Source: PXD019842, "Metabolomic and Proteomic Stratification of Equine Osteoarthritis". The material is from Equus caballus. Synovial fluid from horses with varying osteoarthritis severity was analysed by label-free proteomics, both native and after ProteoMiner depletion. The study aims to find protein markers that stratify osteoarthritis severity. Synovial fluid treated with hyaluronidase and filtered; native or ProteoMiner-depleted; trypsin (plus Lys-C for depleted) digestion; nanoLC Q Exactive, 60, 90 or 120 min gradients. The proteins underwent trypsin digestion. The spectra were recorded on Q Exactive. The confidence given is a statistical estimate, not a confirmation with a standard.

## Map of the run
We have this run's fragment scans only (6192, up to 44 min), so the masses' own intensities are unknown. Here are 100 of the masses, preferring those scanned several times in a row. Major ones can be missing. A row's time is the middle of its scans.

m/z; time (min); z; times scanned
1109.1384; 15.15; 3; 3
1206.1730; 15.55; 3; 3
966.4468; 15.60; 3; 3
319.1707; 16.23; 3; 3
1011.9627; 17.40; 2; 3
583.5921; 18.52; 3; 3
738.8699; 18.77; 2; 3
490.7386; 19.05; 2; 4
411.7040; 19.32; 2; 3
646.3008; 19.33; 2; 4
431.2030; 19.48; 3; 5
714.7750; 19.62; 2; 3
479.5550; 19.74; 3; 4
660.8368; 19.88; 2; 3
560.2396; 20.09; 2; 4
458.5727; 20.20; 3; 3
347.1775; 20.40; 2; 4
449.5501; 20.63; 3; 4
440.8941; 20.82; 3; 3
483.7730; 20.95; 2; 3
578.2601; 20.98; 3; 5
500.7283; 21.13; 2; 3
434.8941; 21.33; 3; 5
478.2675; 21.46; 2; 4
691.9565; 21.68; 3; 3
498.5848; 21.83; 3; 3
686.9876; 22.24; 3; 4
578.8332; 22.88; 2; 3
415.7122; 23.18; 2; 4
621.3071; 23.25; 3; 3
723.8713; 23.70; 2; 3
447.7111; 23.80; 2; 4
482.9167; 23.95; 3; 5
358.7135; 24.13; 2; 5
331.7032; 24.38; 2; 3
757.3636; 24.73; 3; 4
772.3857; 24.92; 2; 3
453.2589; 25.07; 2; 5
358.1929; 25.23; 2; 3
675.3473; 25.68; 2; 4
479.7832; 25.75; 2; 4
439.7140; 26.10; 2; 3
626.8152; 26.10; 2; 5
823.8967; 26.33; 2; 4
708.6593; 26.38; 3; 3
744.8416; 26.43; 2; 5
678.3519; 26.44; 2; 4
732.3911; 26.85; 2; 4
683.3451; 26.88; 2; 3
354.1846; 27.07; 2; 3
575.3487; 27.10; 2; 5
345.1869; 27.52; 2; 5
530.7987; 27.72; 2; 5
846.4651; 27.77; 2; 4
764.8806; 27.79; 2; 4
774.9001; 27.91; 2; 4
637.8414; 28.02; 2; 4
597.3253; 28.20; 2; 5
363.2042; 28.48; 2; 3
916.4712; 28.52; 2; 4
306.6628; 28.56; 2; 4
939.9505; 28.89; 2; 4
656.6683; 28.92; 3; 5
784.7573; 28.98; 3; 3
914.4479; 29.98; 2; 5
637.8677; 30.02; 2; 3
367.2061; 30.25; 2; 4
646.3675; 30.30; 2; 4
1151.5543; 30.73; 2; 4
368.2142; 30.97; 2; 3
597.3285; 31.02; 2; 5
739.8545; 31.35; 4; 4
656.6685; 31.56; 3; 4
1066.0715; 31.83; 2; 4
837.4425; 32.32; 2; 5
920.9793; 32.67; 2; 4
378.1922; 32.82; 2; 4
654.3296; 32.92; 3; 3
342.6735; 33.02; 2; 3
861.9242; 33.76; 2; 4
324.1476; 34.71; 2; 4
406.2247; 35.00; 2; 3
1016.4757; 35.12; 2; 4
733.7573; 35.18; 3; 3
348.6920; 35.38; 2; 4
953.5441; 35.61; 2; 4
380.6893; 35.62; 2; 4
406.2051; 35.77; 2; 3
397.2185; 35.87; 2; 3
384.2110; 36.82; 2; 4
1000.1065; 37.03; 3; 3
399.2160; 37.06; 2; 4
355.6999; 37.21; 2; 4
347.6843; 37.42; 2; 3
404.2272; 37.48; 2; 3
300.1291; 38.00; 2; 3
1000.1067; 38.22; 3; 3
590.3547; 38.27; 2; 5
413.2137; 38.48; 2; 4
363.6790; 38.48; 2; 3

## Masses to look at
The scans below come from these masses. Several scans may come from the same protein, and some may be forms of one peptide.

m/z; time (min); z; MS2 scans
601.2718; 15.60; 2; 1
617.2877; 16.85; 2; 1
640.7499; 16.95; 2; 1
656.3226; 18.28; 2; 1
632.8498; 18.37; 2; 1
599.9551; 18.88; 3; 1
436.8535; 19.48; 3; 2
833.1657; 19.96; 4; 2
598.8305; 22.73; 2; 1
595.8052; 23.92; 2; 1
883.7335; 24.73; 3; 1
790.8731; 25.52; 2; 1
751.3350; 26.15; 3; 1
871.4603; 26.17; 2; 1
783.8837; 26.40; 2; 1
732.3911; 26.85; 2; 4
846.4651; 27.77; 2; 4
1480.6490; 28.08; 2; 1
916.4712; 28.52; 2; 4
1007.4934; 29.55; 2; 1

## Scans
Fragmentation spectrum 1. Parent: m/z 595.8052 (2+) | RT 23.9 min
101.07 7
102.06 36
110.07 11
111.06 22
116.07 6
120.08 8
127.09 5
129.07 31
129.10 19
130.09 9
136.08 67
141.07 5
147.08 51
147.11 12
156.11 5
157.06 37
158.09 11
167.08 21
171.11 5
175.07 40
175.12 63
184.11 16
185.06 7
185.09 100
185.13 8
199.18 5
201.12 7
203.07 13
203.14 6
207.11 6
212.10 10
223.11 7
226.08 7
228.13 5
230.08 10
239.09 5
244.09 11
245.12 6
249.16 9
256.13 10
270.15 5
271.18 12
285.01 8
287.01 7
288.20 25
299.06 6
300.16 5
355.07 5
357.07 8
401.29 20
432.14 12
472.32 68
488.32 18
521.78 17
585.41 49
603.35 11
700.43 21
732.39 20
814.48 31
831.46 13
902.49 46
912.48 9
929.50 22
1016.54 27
Best candidate: SSSDNDIALLR
Est. probability: 0.99
From: Vitamin K-dependent protein C (PROC, A0A5F5PZL5)
Marked peaks: a2 at 147.08; b2-H2O at 157.06; y1-NH3 at 158.09; b2 at 175.07; y1 at 175.12; internal SD-H2O at 185.06; internal IA at 185.13; internal SD at 203.07; internal DN at 230.08; b3-H2O at 244.09; y2-NH3 at 271.18; y2 at 288.20; internal DIA at 300.16; y3 at 401.29; internal SDND at 432.14; y4 at 472.32; y5 at 585.41; y6 at 700.43; y7 at 814.48; y8-NH3 at 912.48; y8 at 929.50; y9 at 1016.54

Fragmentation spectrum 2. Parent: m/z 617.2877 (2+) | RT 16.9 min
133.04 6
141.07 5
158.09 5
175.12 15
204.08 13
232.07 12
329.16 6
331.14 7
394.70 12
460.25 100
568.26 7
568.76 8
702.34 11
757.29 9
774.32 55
Best candidate: C(cam)AVDRGDPSTR
Est. probability: 0.99
From: HHIP like 2 (HHIPL2, F6TAH8)
Marked peaks: a1 at 133.04; y1-NH3 at 158.09; y1 at 175.12; a2 at 204.08; b2 at 232.07; internal DRG at 329.16; b3 at 331.14; y7^2 at 394.70; y4 at 460.25; b7-NH3 at 757.29; b7 at 774.32

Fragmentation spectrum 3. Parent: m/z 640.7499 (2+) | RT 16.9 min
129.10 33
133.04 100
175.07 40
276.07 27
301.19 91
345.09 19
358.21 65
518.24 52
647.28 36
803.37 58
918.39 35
Best candidate: DSC(cam)DGVEC(cam)GPGK
Est. probability: 0.99
From: Follistatin-related protein 3 (FSTL3, A0A9L0SDE2)
Marked peaks: y1-H2O at 129.10; Imm-C(cam) at 133.04; a2 at 175.07; internal C(cam)D at 276.07; y3 at 301.19; b3-H2O at 345.09; y4 at 358.21; y5 at 518.24; y6 at 647.28; y8 at 803.37; y9 at 918.39

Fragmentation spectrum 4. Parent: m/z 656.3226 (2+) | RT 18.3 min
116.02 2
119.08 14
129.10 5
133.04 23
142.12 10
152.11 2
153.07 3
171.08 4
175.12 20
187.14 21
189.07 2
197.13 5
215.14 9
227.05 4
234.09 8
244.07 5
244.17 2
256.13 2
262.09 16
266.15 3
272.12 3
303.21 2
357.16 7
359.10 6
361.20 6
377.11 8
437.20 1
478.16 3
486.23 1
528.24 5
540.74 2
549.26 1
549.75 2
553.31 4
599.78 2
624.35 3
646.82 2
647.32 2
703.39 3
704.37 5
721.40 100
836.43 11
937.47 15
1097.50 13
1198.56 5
Best candidate: ITC(cam)TDPASYKR
Est. probability: 0.99
From: Aggrecan core protein (ACAN, F7C3C6)
Marked peaks: Imm-C(cam) at 133.04; y1 at 175.12; a2 at 187.14; b2-H2O at 197.13; b2 at 215.14; internal TC(cam)-CO at 234.09; internal TC(cam)-H2O at 244.07; internal PAS at 256.13; internal TC(cam) at 262.09; y2 at 303.21; b3-H2O at 357.16; internal C(cam)TD-H2O at 359.10; y6^2 at 361.20; internal C(cam)TD at 377.11; internal TC(cam)TD at 478.16; y9-NH3^2 at 540.74; y9^2 at 549.26; y4 at 553.31; y10^2 at 599.78; y5 at 624.35; prec-H2O^2 at 647.32; y6-H2O at 703.39; y6-NH3 at 704.37; y6 at 721.40; y7 at 836.43; y8 at 937.47; y9 at 1097.50; y10 at 1198.56

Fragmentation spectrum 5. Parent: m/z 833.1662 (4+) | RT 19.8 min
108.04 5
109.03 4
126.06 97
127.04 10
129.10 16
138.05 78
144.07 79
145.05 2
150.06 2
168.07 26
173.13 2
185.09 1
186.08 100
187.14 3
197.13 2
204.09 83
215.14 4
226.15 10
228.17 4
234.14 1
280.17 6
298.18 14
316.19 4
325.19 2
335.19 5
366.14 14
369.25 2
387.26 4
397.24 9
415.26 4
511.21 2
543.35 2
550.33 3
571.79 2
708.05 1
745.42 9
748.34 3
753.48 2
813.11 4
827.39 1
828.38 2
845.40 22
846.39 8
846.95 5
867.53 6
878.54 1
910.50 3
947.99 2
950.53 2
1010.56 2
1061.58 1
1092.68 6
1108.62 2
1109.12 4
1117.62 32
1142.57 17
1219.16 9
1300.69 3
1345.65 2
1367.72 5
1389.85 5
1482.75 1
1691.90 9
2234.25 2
Best candidate: ITTVKPINPKPSLPPNSDTSK with O-linked sugar of composition HexNAc3Hex3 (+1095.397 Da); the site is not settled
Est. probability: 0.90
From: Uncharacterized protein (A0A9L0SX36)
Marked peaks: y1-H2O at 129.10; oxonium HexNAc fragment at 138.05; oxonium HexNAc fragment at 144.07; oxonium HexNAc-2H2O at 168.07; internal PS at 185.09; oxonium HexNAc-H2O at 186.08; a2 at 187.14; b2-H2O at 197.13; oxonium HexNAc at 204.09; b2 at 215.14; internal KP at 226.15; internal VK at 228.17; y2 at 234.14; b3-H2O at 298.18; b3 at 316.19; internal PIN at 325.19; y3 at 335.19; oxonium HexHexNAc at 366.14; a4 at 387.26; b11^3 at 397.24; b4 at 415.26; internal PPNSD at 511.21; b5 at 543.35; internal PINPK at 550.33; y11^2 at 571.79; Y0^3 at 745.42; y7 at 748.34; b7 at 753.48; Y1^3 at 813.11; y8-H2O at 827.39; y8 at 845.40; b8 at 867.53; y17^2 at 910.50; b18^2 at 950.53; y19^2 at 1010.56; b10 at 1092.68; Y0^2 at 1117.62; y11 at 1142.57; Y1^2 at 1219.16; y13 at 1367.72; b13 at 1389.85; y16 at 1691.90; Y0 at 2234.25

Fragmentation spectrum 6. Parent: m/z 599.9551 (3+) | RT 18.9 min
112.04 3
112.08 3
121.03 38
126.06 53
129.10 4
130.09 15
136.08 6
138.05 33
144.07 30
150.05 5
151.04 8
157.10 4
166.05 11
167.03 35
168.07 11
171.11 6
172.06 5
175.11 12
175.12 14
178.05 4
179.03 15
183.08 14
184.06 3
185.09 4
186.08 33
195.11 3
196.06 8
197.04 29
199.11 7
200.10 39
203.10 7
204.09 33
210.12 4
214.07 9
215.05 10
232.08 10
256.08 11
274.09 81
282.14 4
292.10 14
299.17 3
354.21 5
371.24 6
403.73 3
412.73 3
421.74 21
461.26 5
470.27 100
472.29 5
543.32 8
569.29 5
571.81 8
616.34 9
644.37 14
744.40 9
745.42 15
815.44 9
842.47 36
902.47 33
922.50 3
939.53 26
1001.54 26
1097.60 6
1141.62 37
Best candidate: TTPPTTATPVR with O-linked sugar of composition HexNAc1Hex1NeuAc1 (+656.228 Da); the site is not settled
Est. probability: 0.90
From: Fibronectin (FN1, Q28377)
Marked peaks: oxonium HexNAc fragment at 138.05; oxonium HexNAc fragment at 144.07; oxonium HexNAc-2H2O at 168.07; internal TP-CO at 171.11; a2 at 175.11; y1 at 175.12; b2-H2O at 185.09; oxonium HexNAc-H2O at 186.08; internal PP at 195.11; internal TP at 199.11; b2 at 203.10; oxonium HexNAc at 204.09; oxonium NeuAc-H2O at 274.09; b3-H2O at 282.14; oxonium NeuAc at 292.10; y3-NH3 at 354.21; y3 at 371.24; y8-H2O^2 at 412.73; y8^2 at 421.74; y9-H2O^2 at 461.26; y9^2 at 470.27; y4 at 472.29; y5 at 543.32; internal PPTTAT at 569.29; y6 at 644.37; y7 at 745.42; y8 at 842.47; y9-NH3 at 922.50; y9 at 939.53; Y0 at 1141.62

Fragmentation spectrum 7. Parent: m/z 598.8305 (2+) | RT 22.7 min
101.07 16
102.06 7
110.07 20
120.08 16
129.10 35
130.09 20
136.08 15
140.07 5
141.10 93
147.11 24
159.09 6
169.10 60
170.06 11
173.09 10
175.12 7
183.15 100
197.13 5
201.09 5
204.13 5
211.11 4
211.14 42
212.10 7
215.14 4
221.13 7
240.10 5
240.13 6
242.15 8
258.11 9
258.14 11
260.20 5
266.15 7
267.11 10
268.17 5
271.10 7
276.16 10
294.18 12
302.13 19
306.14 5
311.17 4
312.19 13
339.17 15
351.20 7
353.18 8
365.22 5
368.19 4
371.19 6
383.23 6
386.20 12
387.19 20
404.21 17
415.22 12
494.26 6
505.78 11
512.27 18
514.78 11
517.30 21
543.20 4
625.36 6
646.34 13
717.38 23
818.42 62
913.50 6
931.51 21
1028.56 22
Best candidate: PAPLTAEIQEK
Est. probability: 0.99
From: Dipeptidyl peptidase 1 (CTSC, A0A3Q2LHV6)
Marked peaks: Imm-Q at 101.07; Imm-E at 102.06; y1-H2O at 129.10; y1-NH3 at 130.09; a2 at 141.10; y1 at 147.11; b2 at 169.10; internal TA at 173.09; internal PL-CO at 183.15; internal LT-H2O at 197.13; internal AE at 201.09; internal PL at 211.14; internal LT at 215.14; internal QE-H2O at 240.10; internal IQ at 242.15; internal QE at 258.11; y2-H2O at 258.14; b3 at 266.15; y2 at 276.16; internal PLT-H2O at 294.18; internal TAE at 302.13; internal PLT at 312.19; internal EIQ-H2O at 353.18; internal EIQ at 371.19; internal APLT at 383.23; y3-H2O at 386.20; y3-NH3 at 387.19; y3 at 404.21; internal LTAE at 415.22; y9-H2O^2 at 505.78; internal PLTAE at 512.27; y9^2 at 514.78; y4 at 517.30; internal PLTAEI at 625.36; y5 at 646.34; y6 at 717.38; y7 at 818.42; y8-H2O at 913.50; y8 at 931.51; y9 at 1028.56

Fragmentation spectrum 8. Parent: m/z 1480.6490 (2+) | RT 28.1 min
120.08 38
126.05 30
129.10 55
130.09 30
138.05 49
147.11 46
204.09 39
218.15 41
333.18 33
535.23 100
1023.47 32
Best candidate: FDLESDTYC(cam)RYDSVSVFNGAVSDDAK
Est. probability: 0.60
From: Procollagen C-endopeptidase enhancer (PCOLCE, F6WZ69), if the peptide is right
Marked peaks: Imm-F at 120.08; y1-H2O at 129.10; y1-NH3 at 130.09; y1 at 147.11; y2 at 218.15; y3 at 333.18; y5 at 535.23; y10 at 1023.47

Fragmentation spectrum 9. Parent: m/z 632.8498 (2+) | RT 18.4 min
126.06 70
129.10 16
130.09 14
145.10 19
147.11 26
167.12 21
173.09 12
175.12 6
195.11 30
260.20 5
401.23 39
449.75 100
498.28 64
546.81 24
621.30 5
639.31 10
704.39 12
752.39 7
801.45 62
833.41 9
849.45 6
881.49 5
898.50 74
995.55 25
Best candidate: TAPPPPGASQTIK
Est. probability: 0.99
From: Uncharacterized protein (A0A9L0SX36)
Marked peaks: y1-H2O at 129.10; y1-NH3 at 130.09; a2 at 145.10; y1 at 147.11; internal PP-CO at 167.12; b2 at 173.09; internal PP at 195.11; y2 at 260.20; y8^2 at 401.23; y9^2 at 449.75; y10^2 at 498.28; y11^2 at 546.81; y7 at 704.39; y8 at 801.45; y9 at 898.50; y10 at 995.55

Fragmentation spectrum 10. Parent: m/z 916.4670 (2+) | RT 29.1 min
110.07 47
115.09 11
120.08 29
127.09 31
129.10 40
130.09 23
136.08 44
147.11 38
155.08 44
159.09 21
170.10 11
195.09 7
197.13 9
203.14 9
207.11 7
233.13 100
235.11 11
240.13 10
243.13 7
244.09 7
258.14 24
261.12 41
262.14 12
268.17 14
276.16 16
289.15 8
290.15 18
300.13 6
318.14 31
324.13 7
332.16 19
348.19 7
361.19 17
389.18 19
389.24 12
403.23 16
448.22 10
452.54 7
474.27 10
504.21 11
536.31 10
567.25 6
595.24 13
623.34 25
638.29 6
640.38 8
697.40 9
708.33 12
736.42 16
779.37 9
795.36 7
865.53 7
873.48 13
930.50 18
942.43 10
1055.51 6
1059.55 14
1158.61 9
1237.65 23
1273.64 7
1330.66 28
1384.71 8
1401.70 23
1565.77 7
Best candidate: LGPYAGDVEGHLSFLEK
Est. probability: 0.99
From: Apolipoprotein A-IV (APOA4, A0A5F5PEE6)
Marked peaks: Imm-H at 110.07; Imm-F at 120.08; y1-H2O at 129.10; y1-NH3 at 130.09; Imm-Y at 136.08; y1 at 147.11; internal AGD at 244.09; y2-H2O at 258.14; b3 at 268.17; y2 at 276.16; internal GPY at 318.14; internal EGH at 324.13; internal PYA at 332.16; internal LSF at 348.19; internal GPYA at 389.18; y3 at 389.24; internal PYAGD at 504.21; y4 at 536.31; y5 at 623.34; y6 at 736.42; y7 at 873.48; y8 at 930.50; y9 at 1059.55; y10 at 1158.61; y11 at 1273.64; y12 at 1330.66; y13 at 1401.70

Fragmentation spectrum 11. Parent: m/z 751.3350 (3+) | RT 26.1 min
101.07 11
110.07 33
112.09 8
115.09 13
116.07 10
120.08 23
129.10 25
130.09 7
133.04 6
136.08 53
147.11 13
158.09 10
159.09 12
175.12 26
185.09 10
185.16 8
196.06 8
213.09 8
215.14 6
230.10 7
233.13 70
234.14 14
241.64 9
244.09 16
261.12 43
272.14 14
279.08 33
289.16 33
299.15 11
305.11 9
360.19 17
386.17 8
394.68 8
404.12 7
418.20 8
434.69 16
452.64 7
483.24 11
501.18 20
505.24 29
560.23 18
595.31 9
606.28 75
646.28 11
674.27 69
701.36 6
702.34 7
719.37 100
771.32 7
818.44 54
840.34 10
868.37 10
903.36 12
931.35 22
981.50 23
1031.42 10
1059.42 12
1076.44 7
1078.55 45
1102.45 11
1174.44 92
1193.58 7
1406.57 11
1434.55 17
Best candidate: C(pyrocam)YPRNPC(cam)QDPYVLTSENR
Est. probability: 0.70
From: EGF-containing fibulin-like extracellular matrix protein 1 (EFEMP1, F6PVG3), if the peptide is right
Marked peaks: Imm-Q at 101.07; Imm-R-NH3 at 112.09; Imm-C(cam) at 133.04; Imm-Y at 136.08; y1-NH3 at 158.09; y1 at 175.12; internal DP-CO at 185.09; internal DP at 213.09; internal LT at 215.14; internal YP-CO at 233.13; internal QD at 244.09; internal YP at 261.12; y2-NH3 at 272.14; a2 at 279.08; y2 at 289.16; y6^2 at 360.19; b6^2 at 386.17; b3 at 404.12; y3 at 418.20; internal PC(cam)QD at 501.18; y4 at 505.24; b4 at 560.23; y5 at 606.28; a5 at 646.28; b5 at 674.27; y6-H2O at 701.36; y6-NH3 at 702.34; y6 at 719.37; b6 at 771.32; y7 at 818.44; a7 at 903.36; b7 at 931.35; y8 at 981.50; a8 at 1031.42; b8 at 1059.42; y9 at 1078.55; b9 at 1174.44; y10 at 1193.58; a11 at 1406.57; b11 at 1434.55

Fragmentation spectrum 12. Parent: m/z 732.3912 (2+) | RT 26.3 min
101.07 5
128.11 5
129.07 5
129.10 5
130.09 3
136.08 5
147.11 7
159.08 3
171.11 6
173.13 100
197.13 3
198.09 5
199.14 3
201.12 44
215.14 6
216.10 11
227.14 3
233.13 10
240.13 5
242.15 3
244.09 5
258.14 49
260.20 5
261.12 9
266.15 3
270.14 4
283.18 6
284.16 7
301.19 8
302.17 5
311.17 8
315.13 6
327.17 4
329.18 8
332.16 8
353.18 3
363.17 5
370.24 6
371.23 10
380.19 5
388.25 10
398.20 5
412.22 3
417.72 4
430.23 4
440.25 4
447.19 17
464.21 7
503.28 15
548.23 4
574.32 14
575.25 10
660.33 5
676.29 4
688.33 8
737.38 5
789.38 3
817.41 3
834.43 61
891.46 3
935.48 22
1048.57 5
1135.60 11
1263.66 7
Best candidate: SLGASLTPYADQLK
Est. probability: 0.99
From: Apolipoprotein A-IV (APOA4, A0A5F5PEE6)
Marked peaks: Imm-Q at 101.07; internal GA at 129.07; y1-H2O at 129.10; y1-NH3 at 130.09; Imm-Y at 136.08; y1 at 147.11; internal AS at 159.08; internal LG at 171.11; a2 at 173.13; internal LT-H2O at 197.13; internal GAS-H2O at 198.09; b2 at 201.12; internal LT at 215.14; internal GAS at 216.10; internal PY-CO at 233.13; b3-H2O at 240.13; internal QL at 242.15; internal DQ at 244.09; b3 at 258.14; y2 at 260.20; internal PY at 261.12; internal SLT-H2O at 284.16; a4 at 301.19; internal SLT at 302.17; b4-H2O at 311.17; internal ADQ at 315.13; b4 at 329.18; internal PYA at 332.16; y3-H2O at 370.24; y3-NH3 at 371.23; y3 at 388.25; b5-H2O at 398.20; y7^2 at 417.72; internal PYAD at 447.19; y4 at 503.28; y5 at 574.32; internal PYADQ at 575.25; internal PYADQL at 688.33; y6 at 737.38; y7-NH3 at 817.41; y7 at 834.43; y8 at 935.48; y9 at 1048.57; y10 at 1135.60; y12 at 1263.66

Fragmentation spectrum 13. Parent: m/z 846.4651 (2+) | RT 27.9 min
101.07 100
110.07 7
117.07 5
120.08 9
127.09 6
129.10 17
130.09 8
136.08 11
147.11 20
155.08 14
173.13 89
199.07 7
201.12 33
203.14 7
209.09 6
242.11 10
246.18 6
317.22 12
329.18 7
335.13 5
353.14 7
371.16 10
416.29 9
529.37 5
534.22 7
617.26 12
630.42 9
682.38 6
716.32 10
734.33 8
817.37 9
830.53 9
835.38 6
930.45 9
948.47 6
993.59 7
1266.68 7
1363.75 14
Best candidate: SLQPGSEYTVTLVAVK
Est. probability: 0.99
From: Fibronectin (FN1, Q28377)
Marked peaks: Imm-Q at 101.07; internal PG-CO at 127.09; y1-H2O at 129.10; y1-NH3 at 130.09; Imm-Y at 136.08; y1 at 147.11; internal PG at 155.08; a2 at 173.13; b2 at 201.12; internal PGS at 242.11; y2 at 246.18; y3 at 317.22; b3 at 329.18; internal PGSE at 371.16; y4 at 416.29; y5 at 529.37; internal PGSEY at 534.22; y6 at 630.42; y13^2 at 682.38; y8 at 830.53; y9 at 993.59; y12 at 1266.68; y13 at 1363.75

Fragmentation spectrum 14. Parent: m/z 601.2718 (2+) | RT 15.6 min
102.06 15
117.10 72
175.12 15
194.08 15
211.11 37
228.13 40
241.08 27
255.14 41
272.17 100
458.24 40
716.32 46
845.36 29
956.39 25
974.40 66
Best candidate: VQEEEEGEPR
Est. probability: 0.99
From: Serpin family A member 10 (SERPINA10, A0A5F5Q4D2)
Marked peaks: Imm-E at 102.06; y1 at 175.12; b2-NH3 at 211.11; b2 at 228.13; y2-NH3 at 255.14; y2 at 272.17; y4 at 458.24; y6 at 716.32; y7 at 845.36; y8-H2O at 956.39; y8 at 974.40

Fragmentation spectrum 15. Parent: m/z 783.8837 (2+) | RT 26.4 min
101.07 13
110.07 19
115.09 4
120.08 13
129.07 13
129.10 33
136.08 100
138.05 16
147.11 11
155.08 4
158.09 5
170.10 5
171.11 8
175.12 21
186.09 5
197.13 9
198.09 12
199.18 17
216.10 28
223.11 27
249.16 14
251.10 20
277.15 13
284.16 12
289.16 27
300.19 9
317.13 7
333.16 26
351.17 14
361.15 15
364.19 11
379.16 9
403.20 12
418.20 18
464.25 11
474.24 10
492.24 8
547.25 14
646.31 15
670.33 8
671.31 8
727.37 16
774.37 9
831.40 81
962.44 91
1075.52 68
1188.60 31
Best candidate: GASYLLMGQVEENR
Est. probability: 0.99
From: Procollagen C-endopeptidase enhancer (PCOLCE, F6WZ69)
Marked peaks: a2 at 101.07; b2 at 129.07; Imm-Y at 136.08; y1-NH3 at 158.09; y1 at 175.12; internal GQ at 186.09; b3-H2O at 198.09; b3 at 216.10; internal SY-CO at 223.11; internal YL-CO at 249.16; internal SY at 251.10; internal YL at 277.15; y2 at 289.16; internal MGQ at 317.13; a4 at 351.17; b4-H2O at 361.15; internal SYL at 364.19; b4 at 379.16; y3 at 418.20; a5 at 464.25; b5-H2O at 474.24; b5 at 492.24; y4 at 547.25; y5 at 646.31; y6 at 774.37; y7 at 831.40; y8 at 962.44; y9 at 1075.52; y10 at 1188.60

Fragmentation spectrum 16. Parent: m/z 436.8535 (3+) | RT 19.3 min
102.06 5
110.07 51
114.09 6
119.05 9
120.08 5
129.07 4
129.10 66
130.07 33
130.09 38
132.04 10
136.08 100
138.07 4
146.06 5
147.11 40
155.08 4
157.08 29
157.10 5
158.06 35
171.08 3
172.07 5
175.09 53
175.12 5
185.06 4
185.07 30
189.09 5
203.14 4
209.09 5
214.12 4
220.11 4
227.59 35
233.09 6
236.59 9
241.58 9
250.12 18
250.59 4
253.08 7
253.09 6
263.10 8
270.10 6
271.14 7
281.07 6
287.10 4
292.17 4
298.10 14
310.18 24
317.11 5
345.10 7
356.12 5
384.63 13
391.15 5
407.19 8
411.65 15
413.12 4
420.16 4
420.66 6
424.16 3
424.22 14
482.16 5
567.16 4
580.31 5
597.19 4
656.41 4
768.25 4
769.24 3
Best candidate: W(ox)C(cam)HDNGVNYK
Est. probability: 0.70
From: Fibronectin (FN1, Q28377), if the peptide is right
Marked peaks: Imm-H at 110.07; y1-H2O at 129.10; y1-NH3 at 130.09; Imm-Y at 136.08; y1 at 147.11; internal GV at 157.10; internal NG at 172.07; a1 at 175.09; internal VN at 214.12; b3-H2O^2 at 241.58; b3^2 at 250.59; internal HD at 253.09; internal C(cam)H-CO at 270.10; internal NGV at 271.14; internal DNG at 287.10; y2-H2O at 292.17; internal C(cam)H at 298.10; y2 at 310.18; b2-H2O at 345.10; b5-H2O^2 at 356.12; b6-H2O^2 at 384.63; y3-NH3 at 407.19; internal C(cam)HD at 413.12; internal HDNG at 424.16; y3 at 424.22; b3-H2O at 482.16; y5 at 580.31; b4-H2O at 597.19; b6-H2O at 768.25; b6-NH3 at 769.24

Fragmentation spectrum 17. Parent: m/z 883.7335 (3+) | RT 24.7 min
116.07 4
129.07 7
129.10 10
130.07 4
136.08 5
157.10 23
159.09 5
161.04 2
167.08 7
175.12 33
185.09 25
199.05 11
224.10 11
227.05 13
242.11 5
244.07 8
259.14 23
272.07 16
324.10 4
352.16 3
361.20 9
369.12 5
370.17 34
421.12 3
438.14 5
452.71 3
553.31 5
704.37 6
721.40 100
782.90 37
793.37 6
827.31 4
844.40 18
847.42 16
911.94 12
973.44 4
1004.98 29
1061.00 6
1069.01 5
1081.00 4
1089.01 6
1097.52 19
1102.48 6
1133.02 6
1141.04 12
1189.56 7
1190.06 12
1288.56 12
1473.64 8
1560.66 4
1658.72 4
Against scan 4, the neutral mass is about 1337.55 Da heavier. The peaks in common include that scan's y1, y4, y6 and y6^2.
Best candidate: C(cam)Q(-nh3)PSGQWEEPRITC(cam)TDPASYKR
Est. probability: 0.90
From: Aggrecan core protein (ACAN, F7C3C6)
Marked peaks: Imm-Y at 136.08; internal PS-CO at 157.10; Imm-W at 159.09; internal PS-H2O at 167.08; y1 at 175.12; internal PS at 185.09; internal PSG-H2O at 224.10; internal PSG at 242.11; a2 at 244.07; b2 at 272.07; y6^2 at 361.20; b3 at 369.12; internal PSGQ at 370.17; b4-H2O at 438.14; y4 at 553.31; y6-NH3 at 704.37; y6 at 721.40; y13^2 at 782.90; y20^3 at 793.37; b7 at 827.31; y14^2 at 847.42; y15^2 at 911.94; y16^2 at 1004.98; y17^2 at 1069.01; y18-NH3^2 at 1089.01; y19^2 at 1141.04; y20^2 at 1189.56; y20^2 13C at 1190.06

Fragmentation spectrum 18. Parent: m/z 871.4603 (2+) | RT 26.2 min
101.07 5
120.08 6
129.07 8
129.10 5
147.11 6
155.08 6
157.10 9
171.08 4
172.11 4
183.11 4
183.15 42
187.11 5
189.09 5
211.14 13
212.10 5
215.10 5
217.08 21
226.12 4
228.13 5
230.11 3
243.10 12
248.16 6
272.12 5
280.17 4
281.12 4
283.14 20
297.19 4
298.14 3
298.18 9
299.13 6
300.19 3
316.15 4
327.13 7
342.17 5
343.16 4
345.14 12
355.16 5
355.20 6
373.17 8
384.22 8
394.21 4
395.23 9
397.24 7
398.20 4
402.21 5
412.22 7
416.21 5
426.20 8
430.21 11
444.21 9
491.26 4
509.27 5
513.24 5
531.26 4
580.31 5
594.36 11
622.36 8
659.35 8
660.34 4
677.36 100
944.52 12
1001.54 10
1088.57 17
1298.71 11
Best candidate: TDVGAPISGPGIPGQFTK
Est. probability: 0.99
From: Chitinase-3-like protein 1 (CHI3L1, A0A3Q2LG11)
Marked peaks: Imm-Q at 101.07; Imm-F at 120.08; internal GA at 129.07; y1-H2O at 129.10; y1 at 147.11; internal GP at 155.08; internal VG at 157.10; internal PI-CO at 183.15; internal DV-CO at 187.11; a2 at 189.09; internal PI at 211.14; internal GPG at 212.10; internal DV at 215.10; b2 at 217.08; internal GAP at 226.12; internal VGA at 228.13; y2 at 248.16; internal DVG at 272.12; internal PIS-H2O at 280.17; internal PGQ at 283.14; b3-H2O at 298.14; internal PIS at 298.18; internal SGPG at 299.13; b3 at 316.15; internal DVGA at 343.16; b4-H2O at 355.16; internal PISG at 355.20; b4 at 373.17; y3 at 395.23; a5 at 416.21; b5-H2O at 426.20; internal PGQF at 430.21; b5 at 444.21; internal PISGPG at 509.27; internal PGQFT at 531.26; y5 at 580.31; y6-H2O at 659.35; y6-NH3 at 660.34; y6 at 677.36; y9 at 944.52; y10 at 1001.54; y11 at 1088.57; y13 at 1298.71

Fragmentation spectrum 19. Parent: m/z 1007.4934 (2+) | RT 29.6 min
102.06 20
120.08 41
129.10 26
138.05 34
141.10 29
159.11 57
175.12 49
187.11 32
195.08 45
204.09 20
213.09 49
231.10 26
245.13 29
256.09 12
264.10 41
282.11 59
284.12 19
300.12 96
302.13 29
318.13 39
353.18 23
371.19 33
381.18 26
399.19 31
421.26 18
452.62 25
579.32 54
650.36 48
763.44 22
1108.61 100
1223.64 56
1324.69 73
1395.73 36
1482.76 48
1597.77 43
Best candidate: ETSVDSATDTPFLAGTFVR
Est. probability: 0.99
From: Retinoic acid receptor responder protein 2 (A0A9L0TU46)
Marked peaks: a1 at 102.06; Imm-F at 120.08; internal SV-CO at 159.11; y1 at 175.12; internal SV at 187.11; b2-H2O at 213.09; b2 at 231.10; internal PF at 245.13; internal SVD-H2O at 284.12; b3-H2O at 300.12; internal SVD at 302.13; b3 at 318.13; b4-H2O at 399.19; y3 at 421.26; y5 at 579.32; y6 at 650.36; y7 at 763.44; y10 at 1108.61; y11 at 1223.64; y12 at 1324.69; y13 at 1395.73; y14 at 1482.76; y15 at 1597.77

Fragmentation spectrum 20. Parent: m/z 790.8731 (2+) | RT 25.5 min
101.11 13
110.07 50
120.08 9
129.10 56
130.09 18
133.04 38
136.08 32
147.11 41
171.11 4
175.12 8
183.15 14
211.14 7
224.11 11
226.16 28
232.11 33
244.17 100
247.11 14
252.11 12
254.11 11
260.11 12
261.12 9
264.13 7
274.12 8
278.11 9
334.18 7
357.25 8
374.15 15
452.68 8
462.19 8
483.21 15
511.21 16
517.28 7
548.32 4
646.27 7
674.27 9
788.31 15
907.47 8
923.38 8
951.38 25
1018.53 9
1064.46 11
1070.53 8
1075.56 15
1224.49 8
Best candidate: C(cam)VNHYGGYLC(cam)LPK
Est. probability: 0.99
From: EGF-containing fibulin-like extracellular matrix protein 1 (EFEMP1, F6PVG3)
Marked peaks: Imm-K at 101.11; Imm-H at 110.07; y1-H2O at 129.10; y1-NH3 at 130.09; a1 at 133.04; Imm-Y at 136.08; y1 at 147.11; internal LP-CO at 183.15; internal LP at 211.14; internal NH-CO at 224.11; y2-H2O at 226.16; a2 at 232.11; y2 at 244.17; internal NH at 252.11; b2 at 260.11; internal LC(cam) at 274.12; internal YGG at 278.11; internal GYL at 334.18; y3 at 357.25; b3 at 374.15; a4 at 483.21; b4 at 511.21; y4 at 517.28; a5 at 646.27; b5 at 674.27; b7 at 788.31; y8 at 907.47; a8 at 923.38; b8 at 951.38; b9 at 1064.46; y9 at 1070.53; b10 at 1224.49

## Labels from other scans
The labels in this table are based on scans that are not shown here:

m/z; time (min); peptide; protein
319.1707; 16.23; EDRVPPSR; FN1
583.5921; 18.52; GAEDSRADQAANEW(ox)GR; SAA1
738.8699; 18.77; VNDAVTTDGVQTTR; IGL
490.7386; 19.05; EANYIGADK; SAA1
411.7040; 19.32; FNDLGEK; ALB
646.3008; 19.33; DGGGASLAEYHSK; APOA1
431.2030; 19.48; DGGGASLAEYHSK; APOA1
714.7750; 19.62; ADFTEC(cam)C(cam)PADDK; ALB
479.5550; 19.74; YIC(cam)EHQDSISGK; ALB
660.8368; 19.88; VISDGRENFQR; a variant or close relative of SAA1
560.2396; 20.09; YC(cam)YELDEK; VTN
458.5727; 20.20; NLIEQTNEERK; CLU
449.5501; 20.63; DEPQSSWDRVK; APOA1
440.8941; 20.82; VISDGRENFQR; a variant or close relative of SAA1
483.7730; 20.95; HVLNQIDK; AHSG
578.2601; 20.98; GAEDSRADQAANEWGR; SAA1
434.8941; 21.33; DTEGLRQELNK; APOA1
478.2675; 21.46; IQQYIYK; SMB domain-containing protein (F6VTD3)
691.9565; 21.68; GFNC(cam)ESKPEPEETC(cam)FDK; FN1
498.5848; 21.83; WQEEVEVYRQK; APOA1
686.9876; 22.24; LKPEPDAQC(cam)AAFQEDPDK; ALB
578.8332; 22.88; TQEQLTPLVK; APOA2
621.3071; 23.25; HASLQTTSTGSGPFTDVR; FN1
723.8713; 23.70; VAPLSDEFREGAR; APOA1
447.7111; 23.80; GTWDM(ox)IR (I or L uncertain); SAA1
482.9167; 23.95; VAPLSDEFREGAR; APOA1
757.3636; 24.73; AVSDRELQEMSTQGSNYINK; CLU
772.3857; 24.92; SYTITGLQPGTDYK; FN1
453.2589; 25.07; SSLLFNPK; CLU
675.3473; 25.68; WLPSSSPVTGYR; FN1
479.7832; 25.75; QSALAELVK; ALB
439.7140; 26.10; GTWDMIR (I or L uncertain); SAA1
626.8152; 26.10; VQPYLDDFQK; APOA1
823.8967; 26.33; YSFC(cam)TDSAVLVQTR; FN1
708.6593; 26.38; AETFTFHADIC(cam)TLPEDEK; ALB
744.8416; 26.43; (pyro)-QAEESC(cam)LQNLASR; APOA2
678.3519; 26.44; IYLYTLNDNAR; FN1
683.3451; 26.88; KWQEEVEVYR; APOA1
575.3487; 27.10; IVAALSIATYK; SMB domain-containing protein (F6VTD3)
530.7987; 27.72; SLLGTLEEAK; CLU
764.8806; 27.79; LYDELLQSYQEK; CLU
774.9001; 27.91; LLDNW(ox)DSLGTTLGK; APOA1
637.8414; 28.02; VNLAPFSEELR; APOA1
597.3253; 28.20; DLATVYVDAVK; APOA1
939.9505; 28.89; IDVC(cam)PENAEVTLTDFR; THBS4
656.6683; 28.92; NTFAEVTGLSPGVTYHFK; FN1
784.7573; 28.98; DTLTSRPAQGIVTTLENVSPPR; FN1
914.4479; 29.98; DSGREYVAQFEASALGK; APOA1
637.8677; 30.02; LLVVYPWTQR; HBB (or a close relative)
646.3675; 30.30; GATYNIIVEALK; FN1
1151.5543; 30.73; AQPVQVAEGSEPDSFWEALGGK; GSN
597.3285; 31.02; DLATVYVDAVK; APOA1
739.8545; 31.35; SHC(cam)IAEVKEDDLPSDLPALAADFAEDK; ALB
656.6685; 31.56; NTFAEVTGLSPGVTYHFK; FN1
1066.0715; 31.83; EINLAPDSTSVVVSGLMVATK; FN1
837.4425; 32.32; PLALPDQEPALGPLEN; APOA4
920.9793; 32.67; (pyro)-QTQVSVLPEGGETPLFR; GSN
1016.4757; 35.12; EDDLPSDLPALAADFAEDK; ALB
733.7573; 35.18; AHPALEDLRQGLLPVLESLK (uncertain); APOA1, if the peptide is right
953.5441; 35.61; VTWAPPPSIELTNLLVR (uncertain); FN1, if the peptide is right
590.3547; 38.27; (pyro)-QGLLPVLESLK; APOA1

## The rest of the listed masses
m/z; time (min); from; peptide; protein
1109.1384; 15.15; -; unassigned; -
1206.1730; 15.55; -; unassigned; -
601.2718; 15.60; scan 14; VQEEEEGEPR; SERPINA10
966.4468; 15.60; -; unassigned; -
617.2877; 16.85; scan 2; C(cam)AVDRGDPSTR; HHIPL2
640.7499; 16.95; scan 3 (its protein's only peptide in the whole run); DSC(cam)DGVEC(cam)GPGK; FSTL3 (rests on one peptide)
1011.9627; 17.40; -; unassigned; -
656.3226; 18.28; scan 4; ITC(cam)TDPASYKR; ACAN
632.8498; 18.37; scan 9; TAPPPPGASQTIK; Uncharacterized protein (A0A9L0SX36)
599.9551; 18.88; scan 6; TTPPTTATPVR and O-linked sugar of composition HexNAc1Hex1NeuAc1 (+656.228 Da), position not fixed by the fragments; FN1
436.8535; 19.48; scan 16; W(ox)C(cam)HDNGVNYK (uncertain); FN1, if the peptide is right
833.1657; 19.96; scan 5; ITTVKPINPKPSLPPNSDTSK and O-linked sugar of composition HexNAc3Hex3 (+1095.397 Da), position not fixed by the fragments; Uncharacterized protein (A0A9L0SX36)
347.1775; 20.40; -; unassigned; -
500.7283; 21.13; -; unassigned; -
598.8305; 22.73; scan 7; PAPLTAEIQEK; CTSC
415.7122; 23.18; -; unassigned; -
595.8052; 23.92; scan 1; SSSDNDIALLR; PROC
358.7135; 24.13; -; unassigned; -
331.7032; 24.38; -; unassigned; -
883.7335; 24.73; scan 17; C(cam)Q(-nh3)PSGQWEEPRITC(cam)TDPASYKR; ACAN
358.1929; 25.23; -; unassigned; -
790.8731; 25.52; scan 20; C(cam)VNHYGGYLC(cam)LPK; EFEMP1
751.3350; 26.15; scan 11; C(pyrocam)YPRNPC(cam)QDPYVLTSENR (uncertain); EFEMP1, if the peptide is right
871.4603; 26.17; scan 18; TDVGAPISGPGIPGQFTK; CHI3L1
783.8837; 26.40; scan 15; GASYLLMGQVEENR; PCOLCE
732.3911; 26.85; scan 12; SLGASLTPYADQLK; APOA4
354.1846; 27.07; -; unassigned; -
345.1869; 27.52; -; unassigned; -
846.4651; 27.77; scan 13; SLQPGSEYTVTLVAVK; FN1
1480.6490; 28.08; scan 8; FDLESDTYC(cam)RYDSVSVFNGAVSDDAK (uncertain); PCOLCE, if the peptide is right
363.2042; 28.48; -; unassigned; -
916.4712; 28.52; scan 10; LGPYAGDVEGHLSFLEK; APOA4
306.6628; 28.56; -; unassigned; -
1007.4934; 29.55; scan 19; ETSVDSATDTPFLAGTFVR; Retinoic acid receptor responder protein 2 (A0A9L0TU46)
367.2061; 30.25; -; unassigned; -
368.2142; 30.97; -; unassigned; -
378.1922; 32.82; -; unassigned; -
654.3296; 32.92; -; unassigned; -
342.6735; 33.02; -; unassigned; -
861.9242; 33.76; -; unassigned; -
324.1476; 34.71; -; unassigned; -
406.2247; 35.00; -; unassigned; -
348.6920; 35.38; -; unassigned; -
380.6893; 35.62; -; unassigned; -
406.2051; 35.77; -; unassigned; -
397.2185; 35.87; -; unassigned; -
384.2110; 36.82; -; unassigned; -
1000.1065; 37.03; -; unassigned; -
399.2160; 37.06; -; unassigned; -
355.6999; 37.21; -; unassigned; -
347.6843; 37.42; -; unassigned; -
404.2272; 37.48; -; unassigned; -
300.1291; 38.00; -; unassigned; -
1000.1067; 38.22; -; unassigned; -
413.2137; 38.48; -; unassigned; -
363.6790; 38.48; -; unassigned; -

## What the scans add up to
- Scans 4 and 17: 2 peptides of Aggrecan core protein (ACAN, F7C3C6). These scans cover residues 2625-2646 of its 2665 residues.
- Scans 5 and 9: 2 peptides of Uncharacterized protein (A0A9L0SX36). These scans cover residues 27-39 and 119-139 of its 813 residues.
- Scans 6 and 13: 2 peptides of Fibronectin (FN1, Q28377). These scans cover residues 1055-1070 and 2151-2161 of its 2477 residues. Scan 16 may belong here too.
- Scans 10 and 12: 2 peptides of Apolipoprotein A-IV (APOA4, A0A5F5PEE6). These scans cover residues 174-187 and 329-345 of its 381 residues.